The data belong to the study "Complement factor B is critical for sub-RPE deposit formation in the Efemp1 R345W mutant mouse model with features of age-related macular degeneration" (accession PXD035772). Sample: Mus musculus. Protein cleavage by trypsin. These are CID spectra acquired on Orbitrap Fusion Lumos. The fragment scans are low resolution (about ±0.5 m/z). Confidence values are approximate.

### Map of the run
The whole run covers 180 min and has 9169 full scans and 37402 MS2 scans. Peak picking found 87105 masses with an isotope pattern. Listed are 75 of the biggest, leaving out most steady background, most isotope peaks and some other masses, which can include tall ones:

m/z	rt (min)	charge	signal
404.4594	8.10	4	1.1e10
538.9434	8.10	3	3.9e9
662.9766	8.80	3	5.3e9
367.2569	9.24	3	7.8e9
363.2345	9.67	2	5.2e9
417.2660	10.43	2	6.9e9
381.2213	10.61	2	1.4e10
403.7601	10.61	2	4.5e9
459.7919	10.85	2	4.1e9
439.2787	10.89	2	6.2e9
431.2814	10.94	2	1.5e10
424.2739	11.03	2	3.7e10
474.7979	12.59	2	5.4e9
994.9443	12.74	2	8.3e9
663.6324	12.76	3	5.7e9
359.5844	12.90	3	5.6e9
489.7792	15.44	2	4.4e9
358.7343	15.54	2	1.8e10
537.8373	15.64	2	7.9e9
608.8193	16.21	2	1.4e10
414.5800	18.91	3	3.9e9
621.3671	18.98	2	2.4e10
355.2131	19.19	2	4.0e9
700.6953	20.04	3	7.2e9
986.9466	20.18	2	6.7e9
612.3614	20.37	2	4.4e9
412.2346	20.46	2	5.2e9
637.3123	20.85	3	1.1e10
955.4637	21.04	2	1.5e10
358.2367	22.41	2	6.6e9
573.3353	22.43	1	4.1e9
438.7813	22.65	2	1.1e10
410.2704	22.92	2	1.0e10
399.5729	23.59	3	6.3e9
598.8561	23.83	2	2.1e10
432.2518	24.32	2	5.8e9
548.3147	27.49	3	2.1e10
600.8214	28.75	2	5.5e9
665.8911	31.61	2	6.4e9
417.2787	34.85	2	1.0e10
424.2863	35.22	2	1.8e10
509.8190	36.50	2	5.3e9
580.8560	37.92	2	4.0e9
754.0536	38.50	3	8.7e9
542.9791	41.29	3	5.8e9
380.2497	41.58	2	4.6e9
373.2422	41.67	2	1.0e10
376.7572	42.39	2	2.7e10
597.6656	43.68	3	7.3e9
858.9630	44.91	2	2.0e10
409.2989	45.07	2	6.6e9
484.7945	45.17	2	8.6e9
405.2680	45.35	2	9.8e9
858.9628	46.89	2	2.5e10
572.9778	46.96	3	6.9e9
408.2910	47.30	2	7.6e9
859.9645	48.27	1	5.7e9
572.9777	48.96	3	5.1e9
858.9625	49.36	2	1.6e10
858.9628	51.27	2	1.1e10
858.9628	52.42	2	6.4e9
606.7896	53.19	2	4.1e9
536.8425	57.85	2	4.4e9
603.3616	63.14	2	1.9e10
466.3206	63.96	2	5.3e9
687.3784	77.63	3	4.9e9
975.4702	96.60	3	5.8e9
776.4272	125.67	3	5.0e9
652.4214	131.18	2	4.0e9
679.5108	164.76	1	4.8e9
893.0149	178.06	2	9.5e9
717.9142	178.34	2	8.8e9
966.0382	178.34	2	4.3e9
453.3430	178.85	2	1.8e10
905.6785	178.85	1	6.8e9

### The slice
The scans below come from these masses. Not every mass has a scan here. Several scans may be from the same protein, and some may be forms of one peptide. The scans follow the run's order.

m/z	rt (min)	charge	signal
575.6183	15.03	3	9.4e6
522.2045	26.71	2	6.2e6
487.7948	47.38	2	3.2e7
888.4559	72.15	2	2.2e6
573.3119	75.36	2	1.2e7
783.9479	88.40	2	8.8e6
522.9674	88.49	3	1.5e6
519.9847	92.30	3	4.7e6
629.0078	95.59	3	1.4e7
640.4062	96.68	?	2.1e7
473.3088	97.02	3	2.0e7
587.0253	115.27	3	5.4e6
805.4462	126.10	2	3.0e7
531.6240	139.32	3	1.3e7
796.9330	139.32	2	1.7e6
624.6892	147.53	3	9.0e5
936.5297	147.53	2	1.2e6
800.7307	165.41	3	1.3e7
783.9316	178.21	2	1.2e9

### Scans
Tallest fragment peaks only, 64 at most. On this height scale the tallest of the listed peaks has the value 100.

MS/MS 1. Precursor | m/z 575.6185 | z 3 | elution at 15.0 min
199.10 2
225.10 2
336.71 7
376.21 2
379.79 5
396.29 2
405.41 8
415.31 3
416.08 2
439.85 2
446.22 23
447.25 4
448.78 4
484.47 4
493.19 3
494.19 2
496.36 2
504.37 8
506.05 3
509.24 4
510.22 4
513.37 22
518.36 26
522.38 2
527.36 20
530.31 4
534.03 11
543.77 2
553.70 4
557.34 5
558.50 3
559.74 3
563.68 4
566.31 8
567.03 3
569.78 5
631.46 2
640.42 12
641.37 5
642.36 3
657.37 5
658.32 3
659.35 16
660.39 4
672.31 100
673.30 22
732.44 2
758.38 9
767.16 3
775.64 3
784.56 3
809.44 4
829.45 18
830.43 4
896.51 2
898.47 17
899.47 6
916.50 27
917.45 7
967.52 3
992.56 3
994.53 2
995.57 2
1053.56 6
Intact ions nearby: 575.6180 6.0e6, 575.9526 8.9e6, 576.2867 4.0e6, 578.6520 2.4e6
Fragment ions:
446.22: y4
672.31: y6
336.71: y6^2
809.44: y7
405.41: y7^2
896.51: y8
448.78: y8^2
967.52: y9
484.47: y9^2
534.03: y10^2
530.31: b3
659.35: b4
758.38: b5
829.45: b6
916.50: b7
1053.56: b8
527.36: b8^2
640.42: b10^2
557.34: y5-18
513.37: b3-17
898.47: b7-18
518.36: b8-18^2
447.25: y4+i
660.39: b4+i
673.30: y6+i
830.43: b6+i
917.45: b7+i
First choice: (+229.16)-GNEEVASHPEPSSR, probability 99%

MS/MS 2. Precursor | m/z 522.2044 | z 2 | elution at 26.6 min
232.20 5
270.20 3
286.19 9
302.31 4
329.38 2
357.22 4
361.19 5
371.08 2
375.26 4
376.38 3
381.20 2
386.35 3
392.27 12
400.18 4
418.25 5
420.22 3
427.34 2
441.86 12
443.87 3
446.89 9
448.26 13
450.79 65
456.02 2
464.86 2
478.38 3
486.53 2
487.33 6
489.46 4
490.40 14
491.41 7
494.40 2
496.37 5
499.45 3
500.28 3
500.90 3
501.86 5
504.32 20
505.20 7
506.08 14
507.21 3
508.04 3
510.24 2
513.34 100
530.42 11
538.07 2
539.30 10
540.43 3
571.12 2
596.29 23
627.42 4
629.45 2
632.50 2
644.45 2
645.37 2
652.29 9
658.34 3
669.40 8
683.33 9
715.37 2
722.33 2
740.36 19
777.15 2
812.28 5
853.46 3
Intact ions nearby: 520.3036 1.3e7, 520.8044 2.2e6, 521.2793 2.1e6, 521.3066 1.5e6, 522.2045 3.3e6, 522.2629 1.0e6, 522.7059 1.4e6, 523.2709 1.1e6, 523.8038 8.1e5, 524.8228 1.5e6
Fragment ions:
232.20: y2
392.27: y3
539.30: y4
596.29: y5
683.33: y6
740.36: y7
450.79: y8^2
361.19: b3
448.26: b4
652.29: b6
812.28: b7
722.33: y7-18
441.86: y8-18^2
286.19: b2-18
420.22: a4
513.34: p-18^2
540.43: y4+i
First choice: (+42.01)-TC(+57.02)GSGFC(+57.02)GR, probability 99%

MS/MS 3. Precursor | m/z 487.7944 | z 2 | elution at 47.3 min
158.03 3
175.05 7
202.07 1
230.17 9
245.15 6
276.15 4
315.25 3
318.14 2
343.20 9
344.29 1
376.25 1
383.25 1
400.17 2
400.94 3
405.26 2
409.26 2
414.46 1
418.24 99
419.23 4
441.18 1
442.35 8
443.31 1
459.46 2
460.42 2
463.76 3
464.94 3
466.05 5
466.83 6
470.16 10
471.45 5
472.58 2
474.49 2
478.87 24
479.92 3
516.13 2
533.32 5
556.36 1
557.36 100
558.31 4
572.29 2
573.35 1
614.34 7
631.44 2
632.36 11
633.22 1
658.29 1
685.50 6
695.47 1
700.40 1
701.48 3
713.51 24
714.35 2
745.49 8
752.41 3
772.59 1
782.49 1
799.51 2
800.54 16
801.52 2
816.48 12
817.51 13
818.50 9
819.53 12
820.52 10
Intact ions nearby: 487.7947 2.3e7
Fragment ions:
175.05: y1
418.24: y4
533.32: y5
632.36: y6
442.35: b2
557.36: b3
713.51: b5
800.54: b6
158.03: y1-17
245.15: y2-17
400.17: y4-18
315.25: a1
685.50: a5
343.20: b1 or y3-18
478.87: p-18^2
419.23: y4+i
443.31: b2+i
558.31: b3+i
633.22: y6+i
714.35: b5+i
801.52: b6+i
First choice: (+229.16)-LVDGVSR, probability 99%

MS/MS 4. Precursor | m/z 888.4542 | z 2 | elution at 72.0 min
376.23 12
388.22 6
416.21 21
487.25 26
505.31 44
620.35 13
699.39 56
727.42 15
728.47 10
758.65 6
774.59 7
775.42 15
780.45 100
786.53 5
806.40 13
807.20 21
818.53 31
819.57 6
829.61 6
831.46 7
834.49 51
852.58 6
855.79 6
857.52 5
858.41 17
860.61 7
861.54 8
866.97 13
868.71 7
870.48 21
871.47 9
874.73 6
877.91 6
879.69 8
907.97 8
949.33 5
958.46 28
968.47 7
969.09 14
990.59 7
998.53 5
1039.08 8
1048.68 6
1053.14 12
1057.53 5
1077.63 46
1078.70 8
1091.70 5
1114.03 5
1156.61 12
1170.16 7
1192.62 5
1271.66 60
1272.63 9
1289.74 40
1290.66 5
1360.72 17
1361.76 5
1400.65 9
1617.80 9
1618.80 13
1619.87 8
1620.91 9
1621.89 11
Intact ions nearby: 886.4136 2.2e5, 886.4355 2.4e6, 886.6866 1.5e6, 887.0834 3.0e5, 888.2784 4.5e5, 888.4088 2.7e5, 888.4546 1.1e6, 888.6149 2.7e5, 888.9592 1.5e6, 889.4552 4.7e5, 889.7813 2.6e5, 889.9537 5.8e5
Fragment ions:
376.23: y1
505.31: y2
620.35: y3
818.53: y5
990.59: y7
1077.63: y8
1192.62: y9
1289.74: y10
1360.72: y11
416.21: b2
487.25: b3
699.39: b5
786.53: b6
958.46: b8
1057.53: b9
1156.61: b10
1271.66: b11
1400.65: b12
388.22: a2
879.69: p-18^2
819.57: y5+i
1078.70: y8+i
1290.66: y10+i
1361.76: y11+i
First choice: (+229.16)-GEAPDSGDVVDEK(+229.16), probability 99%

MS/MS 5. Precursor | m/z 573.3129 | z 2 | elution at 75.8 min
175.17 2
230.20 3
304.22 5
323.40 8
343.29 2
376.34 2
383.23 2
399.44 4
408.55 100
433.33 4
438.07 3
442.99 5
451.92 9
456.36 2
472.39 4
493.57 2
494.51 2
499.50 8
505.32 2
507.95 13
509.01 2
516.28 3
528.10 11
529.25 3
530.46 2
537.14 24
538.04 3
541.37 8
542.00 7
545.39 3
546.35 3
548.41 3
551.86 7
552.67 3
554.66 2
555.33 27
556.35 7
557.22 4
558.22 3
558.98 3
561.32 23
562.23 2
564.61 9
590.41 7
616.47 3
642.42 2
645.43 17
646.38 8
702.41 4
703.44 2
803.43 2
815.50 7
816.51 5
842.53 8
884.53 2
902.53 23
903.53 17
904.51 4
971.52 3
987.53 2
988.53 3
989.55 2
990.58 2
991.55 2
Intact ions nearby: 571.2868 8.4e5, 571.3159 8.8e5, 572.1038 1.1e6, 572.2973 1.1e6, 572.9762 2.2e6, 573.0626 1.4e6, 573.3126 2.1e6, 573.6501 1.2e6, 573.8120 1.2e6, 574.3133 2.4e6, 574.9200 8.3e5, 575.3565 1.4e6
Fragment ions:
175.17: y1
304.22: y2
433.33: y3
803.43: y6
343.29: b1
456.36: b2
616.47: b3
842.53: b5
971.52: b6
564.61: p-18^2
First choice: (+229.16)-LLC(+57.02)PEER, probability 90%

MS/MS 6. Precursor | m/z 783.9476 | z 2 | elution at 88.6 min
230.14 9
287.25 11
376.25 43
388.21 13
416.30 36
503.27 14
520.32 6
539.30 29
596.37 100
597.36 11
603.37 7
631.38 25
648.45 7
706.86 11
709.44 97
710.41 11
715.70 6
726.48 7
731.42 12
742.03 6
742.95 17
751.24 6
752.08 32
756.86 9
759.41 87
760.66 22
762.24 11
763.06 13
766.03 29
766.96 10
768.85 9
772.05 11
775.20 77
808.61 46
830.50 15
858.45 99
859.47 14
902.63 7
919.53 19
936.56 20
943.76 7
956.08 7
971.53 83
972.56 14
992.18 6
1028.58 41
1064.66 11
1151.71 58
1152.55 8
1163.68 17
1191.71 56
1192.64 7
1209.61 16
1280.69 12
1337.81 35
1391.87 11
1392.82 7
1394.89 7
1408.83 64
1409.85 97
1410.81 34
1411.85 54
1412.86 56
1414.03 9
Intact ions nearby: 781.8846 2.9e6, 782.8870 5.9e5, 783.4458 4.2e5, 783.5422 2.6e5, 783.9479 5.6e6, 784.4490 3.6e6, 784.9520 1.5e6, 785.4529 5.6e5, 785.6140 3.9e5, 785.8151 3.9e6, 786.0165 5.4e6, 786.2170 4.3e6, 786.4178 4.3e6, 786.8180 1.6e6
Fragment ions:
376.25: y1
539.30: y2
596.37: y3
709.44: y4
808.61: y5
936.56: y6
1064.66: y7
1151.71: y8
1280.69: y9
287.25: b1
416.30: b2
503.27: b3
631.38: b4
759.41: b5
858.45: b6
971.53: b7
1028.58: b8
1191.71: b9
919.53: y6-17
388.21: a2
603.37: a4
731.42: a5
830.50: a6
1163.68: a9
775.20: p-18^2
597.36: y3+i
710.41: y4+i
859.47: b6+i
972.56: b7+i
1152.55: y8+i
1192.64: b9+i
First choice: (+229.16)-GESQQVLGYK(+229.16), probability 99%

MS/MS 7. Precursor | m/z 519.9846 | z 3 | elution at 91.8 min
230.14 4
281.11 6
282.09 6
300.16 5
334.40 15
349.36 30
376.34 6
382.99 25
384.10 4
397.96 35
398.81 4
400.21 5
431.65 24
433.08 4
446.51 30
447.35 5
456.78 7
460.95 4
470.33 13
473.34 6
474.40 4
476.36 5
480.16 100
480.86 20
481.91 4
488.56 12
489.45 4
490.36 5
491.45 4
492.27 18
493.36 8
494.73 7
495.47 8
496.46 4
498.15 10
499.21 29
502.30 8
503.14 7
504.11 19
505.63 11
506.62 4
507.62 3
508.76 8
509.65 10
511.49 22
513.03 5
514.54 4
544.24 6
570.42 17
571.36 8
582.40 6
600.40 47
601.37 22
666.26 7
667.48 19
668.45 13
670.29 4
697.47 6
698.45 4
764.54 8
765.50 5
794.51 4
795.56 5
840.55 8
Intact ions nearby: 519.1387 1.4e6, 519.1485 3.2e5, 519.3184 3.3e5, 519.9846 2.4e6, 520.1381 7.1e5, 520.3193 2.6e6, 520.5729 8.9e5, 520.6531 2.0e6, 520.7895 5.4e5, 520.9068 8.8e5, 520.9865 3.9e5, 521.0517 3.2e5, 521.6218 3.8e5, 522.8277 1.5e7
Fragment ions:
376.34: y1
473.34: y2
570.42: y3
667.48: y4
334.40: y4^2
764.54: y5
382.99: y5^2
431.65: y6^2
480.16: y7^2
600.40: b3
697.47: b4
794.51: b5
397.96: b5^2
446.51: b6^2
470.33: b2-17
582.40: b3-18
601.37: b3+i
First choice: (+229.16)-QELPPPPPPK(+229.16), probability 99%

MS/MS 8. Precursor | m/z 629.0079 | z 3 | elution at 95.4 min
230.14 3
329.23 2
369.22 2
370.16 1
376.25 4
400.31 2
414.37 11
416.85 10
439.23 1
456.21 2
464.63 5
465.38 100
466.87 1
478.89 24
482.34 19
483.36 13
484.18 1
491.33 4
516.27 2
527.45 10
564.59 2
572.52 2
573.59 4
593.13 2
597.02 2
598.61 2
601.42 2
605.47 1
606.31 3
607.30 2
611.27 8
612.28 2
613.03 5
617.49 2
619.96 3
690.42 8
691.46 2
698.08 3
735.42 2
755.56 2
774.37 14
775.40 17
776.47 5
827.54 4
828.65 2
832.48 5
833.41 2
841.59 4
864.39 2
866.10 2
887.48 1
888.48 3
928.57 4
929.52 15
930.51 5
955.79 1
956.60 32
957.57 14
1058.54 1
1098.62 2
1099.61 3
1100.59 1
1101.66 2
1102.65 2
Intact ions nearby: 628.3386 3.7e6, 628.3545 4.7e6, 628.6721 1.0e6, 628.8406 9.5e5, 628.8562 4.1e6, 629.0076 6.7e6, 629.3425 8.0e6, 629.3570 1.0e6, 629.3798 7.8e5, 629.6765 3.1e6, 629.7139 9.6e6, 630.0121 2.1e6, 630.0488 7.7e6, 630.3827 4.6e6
Fragment ions:
376.25: y1
491.33: y2
606.31: y3
832.48: y5
416.85: y5^2
929.52: y6
465.38: y6^2
1058.54: y7
598.61: y8^2
414.37: b2
690.42: b4
827.54: b5
956.60: b6
478.89: b6^2
698.08: b10^2
755.56: b11^2
527.45: b3 or b7^2
691.46: b4+i
828.65: b5+i
833.41: y5+i
930.51: y6+i
957.57: b6+i
First choice: (+229.16)-ALLYHEPPEDDK(+229.16), probability 99%

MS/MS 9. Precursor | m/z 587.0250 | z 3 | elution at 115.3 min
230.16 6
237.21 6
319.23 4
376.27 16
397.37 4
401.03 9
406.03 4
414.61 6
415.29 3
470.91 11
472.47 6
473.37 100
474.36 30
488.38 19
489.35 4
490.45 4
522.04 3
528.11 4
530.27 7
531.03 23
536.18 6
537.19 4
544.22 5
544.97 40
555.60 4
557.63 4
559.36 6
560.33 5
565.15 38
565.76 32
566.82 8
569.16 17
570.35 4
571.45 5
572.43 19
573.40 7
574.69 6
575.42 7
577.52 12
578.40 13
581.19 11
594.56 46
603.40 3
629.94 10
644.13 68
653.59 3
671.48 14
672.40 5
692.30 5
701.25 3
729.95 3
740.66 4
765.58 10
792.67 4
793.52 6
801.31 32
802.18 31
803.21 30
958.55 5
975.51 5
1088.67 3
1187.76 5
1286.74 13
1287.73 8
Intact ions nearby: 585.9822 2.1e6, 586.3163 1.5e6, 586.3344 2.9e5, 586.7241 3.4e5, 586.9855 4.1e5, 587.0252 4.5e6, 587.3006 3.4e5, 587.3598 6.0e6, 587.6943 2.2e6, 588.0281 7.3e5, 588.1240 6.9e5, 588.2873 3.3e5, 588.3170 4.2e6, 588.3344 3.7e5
Fragment ions:
376.27: y1
473.37: y2
237.21: y2^2
572.43: y3
671.48: y4
530.27: b3
975.51: b7
488.38: b7^2
1088.67: b8
544.97: b8^2
1187.76: b9
594.56: b9^2
1286.74: b10
644.13: b10^2
958.55: b7-17
581.19: p-18^3
474.36: y2+i
573.40: y3+i
672.40: y4+i
1287.73: b10+i
First choice: (+229.16)-GSRPNSFIVVPK(+229.16), probability 99%

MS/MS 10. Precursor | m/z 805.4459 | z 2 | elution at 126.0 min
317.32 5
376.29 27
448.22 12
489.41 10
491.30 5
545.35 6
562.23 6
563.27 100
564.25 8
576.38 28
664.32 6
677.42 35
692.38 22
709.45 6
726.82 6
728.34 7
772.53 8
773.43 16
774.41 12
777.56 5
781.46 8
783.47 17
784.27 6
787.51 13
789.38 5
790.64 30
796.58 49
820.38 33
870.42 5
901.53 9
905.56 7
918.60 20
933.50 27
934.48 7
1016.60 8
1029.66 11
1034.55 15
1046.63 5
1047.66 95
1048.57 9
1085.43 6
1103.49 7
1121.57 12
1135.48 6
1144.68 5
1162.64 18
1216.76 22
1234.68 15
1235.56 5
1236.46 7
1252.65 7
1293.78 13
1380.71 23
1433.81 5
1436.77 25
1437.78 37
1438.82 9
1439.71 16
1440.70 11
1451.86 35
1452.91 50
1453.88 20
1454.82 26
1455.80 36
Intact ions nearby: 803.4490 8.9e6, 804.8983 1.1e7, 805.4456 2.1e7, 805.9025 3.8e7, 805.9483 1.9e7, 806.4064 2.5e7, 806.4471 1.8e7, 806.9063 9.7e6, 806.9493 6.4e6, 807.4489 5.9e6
Fragment ions:
376.29: y1
489.41: y2
576.38: y3
677.42: y4
790.64: y5
918.60: y6
1047.66: y7
1162.64: y8
1293.78: y9
317.32: b1
448.22: b2
563.27: b3
692.38: b4
820.38: b5
933.50: b6
1034.55: b7
1121.57: b8
1234.68: b9
772.53: y5-18
773.43: y5-17
901.53: y6-17
1029.66: y7-18
1144.68: y8-18
545.35: b3-18
1016.60: b7-18
1103.49: b8-18
664.32: a4
905.56: a6
796.58: p-18^2
564.25: b3+i
934.48: b6+i
1048.57: y7+i
1235.56: b9+i
First choice: (+229.16)-SMDEQLTSLK(+229.16), probability 99%

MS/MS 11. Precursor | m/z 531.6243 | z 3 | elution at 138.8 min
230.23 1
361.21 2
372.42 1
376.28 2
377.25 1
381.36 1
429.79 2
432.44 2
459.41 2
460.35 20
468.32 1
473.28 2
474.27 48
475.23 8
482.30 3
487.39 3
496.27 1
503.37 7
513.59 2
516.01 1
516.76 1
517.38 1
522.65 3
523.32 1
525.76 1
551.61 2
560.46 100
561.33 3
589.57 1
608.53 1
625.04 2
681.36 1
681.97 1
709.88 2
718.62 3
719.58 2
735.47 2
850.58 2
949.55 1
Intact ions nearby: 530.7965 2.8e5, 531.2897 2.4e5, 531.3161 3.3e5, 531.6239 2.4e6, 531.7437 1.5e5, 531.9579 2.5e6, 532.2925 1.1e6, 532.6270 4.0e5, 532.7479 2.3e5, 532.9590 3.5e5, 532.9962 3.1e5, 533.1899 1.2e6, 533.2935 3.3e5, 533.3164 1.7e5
Fragment ions:
487.39: y5
560.46: y10^2
474.27: b2
429.79: b5^2
709.88: b11^2
551.61: y10-18^2
475.23: b2+i
First choice: (+229.16)-EDLRDTFAALGR, probability 99%

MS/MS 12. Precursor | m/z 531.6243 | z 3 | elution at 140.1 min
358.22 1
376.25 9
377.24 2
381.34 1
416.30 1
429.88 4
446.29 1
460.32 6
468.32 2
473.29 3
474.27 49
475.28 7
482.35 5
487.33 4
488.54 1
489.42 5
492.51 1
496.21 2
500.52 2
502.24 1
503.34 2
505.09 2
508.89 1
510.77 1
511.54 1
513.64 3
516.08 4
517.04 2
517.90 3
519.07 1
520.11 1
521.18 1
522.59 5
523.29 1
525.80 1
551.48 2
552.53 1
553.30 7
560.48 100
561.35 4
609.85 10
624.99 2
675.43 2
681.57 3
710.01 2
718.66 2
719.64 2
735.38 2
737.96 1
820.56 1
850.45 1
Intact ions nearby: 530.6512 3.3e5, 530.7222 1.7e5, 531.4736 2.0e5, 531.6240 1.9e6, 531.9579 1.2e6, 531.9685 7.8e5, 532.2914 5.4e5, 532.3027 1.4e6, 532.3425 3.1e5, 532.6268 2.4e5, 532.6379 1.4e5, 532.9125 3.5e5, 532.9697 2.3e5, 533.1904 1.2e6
The same precursor as scan 11. Shared peaks include that scan's b2, b5^2, y5 and y10^2.
Fragment ions:
487.33: y5
560.48: y10^2
474.27: b2
429.88: b5^2
681.57: b10^2
475.28: b2+i
First choice: (+229.16)-EDLRDTFAALGR, probability 99%

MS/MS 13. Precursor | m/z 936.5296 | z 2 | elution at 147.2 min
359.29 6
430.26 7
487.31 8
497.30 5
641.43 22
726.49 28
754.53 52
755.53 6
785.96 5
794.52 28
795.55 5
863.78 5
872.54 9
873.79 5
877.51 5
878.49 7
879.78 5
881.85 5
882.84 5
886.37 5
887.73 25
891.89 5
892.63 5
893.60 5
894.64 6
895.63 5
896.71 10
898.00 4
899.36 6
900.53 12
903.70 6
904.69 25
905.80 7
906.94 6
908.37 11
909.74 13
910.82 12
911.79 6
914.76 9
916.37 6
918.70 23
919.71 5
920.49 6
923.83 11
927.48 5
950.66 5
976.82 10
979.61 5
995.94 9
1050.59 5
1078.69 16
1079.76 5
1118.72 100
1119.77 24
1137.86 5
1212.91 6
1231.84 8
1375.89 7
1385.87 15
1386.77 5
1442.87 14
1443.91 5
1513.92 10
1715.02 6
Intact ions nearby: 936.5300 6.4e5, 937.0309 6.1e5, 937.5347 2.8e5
Fragment ions:
497.30: y4
794.52: y7
893.60: y8
950.66: y9
1118.72: y11
1231.84: y12
1385.87: y14
1442.87: y15
1513.92: y16
359.29: b1
430.26: b2
487.31: b3
641.43: b5
754.53: b6
979.61: b9
1078.69: b10
1375.89: b13
904.69: b8-18
726.49: a6
894.64: a8
1050.59: a10
755.53: b6+i
795.55: y7+i
905.80: b8-18+i
1079.76: b10+i
1119.77: y11+i
1386.77: y14+i
1443.91: y15+i
First choice: (+229.16)-EAGPGIPAGVPSLPQPR, probability 99%

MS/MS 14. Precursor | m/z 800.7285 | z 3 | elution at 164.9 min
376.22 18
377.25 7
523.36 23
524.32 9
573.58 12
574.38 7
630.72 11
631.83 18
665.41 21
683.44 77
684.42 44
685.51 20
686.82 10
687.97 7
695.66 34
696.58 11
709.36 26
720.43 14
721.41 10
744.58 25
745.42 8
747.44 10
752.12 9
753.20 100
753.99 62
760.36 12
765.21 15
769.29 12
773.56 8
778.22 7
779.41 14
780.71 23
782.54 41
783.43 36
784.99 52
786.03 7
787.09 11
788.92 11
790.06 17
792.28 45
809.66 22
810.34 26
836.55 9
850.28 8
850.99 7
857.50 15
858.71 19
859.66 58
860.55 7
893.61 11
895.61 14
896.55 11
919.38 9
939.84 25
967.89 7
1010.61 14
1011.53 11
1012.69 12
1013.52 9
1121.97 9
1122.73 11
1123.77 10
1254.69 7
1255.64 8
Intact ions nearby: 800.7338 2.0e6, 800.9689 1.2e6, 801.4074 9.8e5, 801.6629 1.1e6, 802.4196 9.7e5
Fragment ions:
376.22: y1
523.36: y2
683.44: y3
782.54: y4
895.61: y5
1010.61: y6
1254.69: y8
720.43: b4
857.50: b5
695.66: b9^2
753.20: b10^2
859.66: b12^2
665.41: y3-18
686.82: b9-18^2
744.58: b10-18^2
524.32: y2+i
684.42: y3+i
1011.53: y6+i
First choice: (+229.16)-TELFHC(+57.02)EN(+0.98)EDLVC(+57.02)FK(+229.16), probability 45%; (+229.16)-TELFHC(+57.02)ENEDLVC(+57.02)FK(+229.16) at M+1, probability 40%; something unlisted, probability 15%
Deamidation and a 13C precursor both add about 1 Da.

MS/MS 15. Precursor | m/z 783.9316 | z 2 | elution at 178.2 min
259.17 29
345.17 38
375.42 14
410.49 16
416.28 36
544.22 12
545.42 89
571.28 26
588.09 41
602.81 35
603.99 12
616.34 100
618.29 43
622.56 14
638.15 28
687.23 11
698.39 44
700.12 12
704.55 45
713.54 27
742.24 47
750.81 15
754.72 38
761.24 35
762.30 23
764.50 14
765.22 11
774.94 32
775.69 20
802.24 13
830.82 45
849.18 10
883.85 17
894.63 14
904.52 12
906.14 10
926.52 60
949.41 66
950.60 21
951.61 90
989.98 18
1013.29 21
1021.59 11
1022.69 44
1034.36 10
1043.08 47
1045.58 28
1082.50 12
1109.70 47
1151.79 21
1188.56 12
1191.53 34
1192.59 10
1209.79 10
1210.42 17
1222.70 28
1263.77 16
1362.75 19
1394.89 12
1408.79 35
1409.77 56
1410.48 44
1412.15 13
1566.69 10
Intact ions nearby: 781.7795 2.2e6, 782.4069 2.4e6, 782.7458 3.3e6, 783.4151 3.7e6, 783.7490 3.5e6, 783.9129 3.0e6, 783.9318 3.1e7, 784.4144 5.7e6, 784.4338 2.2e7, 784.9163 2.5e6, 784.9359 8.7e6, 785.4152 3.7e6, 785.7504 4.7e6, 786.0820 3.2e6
Fragment ions:
618.29: y3
951.61: y5
1022.69: y6
1151.79: y7
1222.70: y8
345.17: b1
416.28: b2
545.42: b3
616.34: b4
802.24: b5
949.41: b6
1191.53: b8
774.94: p-18^2
950.60: b6+i
1192.59: b8+i
First choice: (+229.16)-DAEAWFLEK(+229.16), probability 50%; (+229.16)-DAEAWFIEK(+229.16), probability 50%
The I/L forms fit the peaks equally well.

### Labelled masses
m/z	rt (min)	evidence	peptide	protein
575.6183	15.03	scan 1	(+229.16)-GNEEVASHPEPSSR	Las1l
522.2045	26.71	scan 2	(+42.01)-TC(+57.02)GSGFC(+57.02)GR	Krt81 (or a close relative)
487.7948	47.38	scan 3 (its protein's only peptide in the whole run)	(+229.16)-LVDGVSR	Cd163 (rests on one peptide)
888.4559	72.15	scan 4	(+229.16)-GEAPDSGDVVDEK(+229.16)	Uncharacterized protein C6orf132 homolog (Q91Z58)
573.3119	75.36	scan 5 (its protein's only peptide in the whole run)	(+229.16)-LLC(+57.02)PEER	Mocs3 (rests on one peptide)
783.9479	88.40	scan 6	(+229.16)-GESQQVLGYK(+229.16)	Utrn
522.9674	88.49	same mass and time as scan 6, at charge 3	(+229.16)-GESQQVLGYK(+229.16)	Utrn
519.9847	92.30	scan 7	(+229.16)-QELPPPPPPK(+229.16)	Utrn
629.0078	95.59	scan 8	(+229.16)-ALLYHEPPEDDK(+229.16)	Casq1
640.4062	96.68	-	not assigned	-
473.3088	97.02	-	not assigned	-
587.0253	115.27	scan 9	(+229.16)-GSRPNSFIVVPK(+229.16)	Uncharacterized protein C6orf132 homolog (Q91Z58)
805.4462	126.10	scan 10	(+229.16)-SMDEQLTSLK(+229.16)	Utrn
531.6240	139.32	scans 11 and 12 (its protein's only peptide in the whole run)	(+229.16)-EDLRDTFAALGR	Myl10 (rests on one peptide)
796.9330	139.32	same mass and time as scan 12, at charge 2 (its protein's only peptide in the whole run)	(+229.16)-EDLRDTFAALGR	Myl10 (rests on one peptide)
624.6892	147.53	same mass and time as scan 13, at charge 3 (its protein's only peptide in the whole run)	(+229.16)-EAGPGIPAGVPSLPQPR	Sptbn4 (rests on one peptide)
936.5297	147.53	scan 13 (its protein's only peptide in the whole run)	(+229.16)-EAGPGIPAGVPSLPQPR	Sptbn4 (rests on one peptide)
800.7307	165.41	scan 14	(+229.16)-TELFHC(+57.02)EN(+0.98)EDLVC(+57.02)FK(+229.16) (uncertain)	Hint3
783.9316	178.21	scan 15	(+229.16)-DAEAWFLEK(+229.16) (I or L uncertain)	Krt12 (or a close relative)

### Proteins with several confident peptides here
- Scans 4 and 9: 2 peptides of Uncharacterized protein C6orf132 homolog (Q91Z58). These scans cover residues 805-817 and 899-910 of its 1206 residues.
- Scans 6, 7 and 10: 3 peptides of Utrophin (Utrn, E9Q6R7). These scans cover residues 669-678, 1513-1522 and 2081-2090 of its 3430 residues.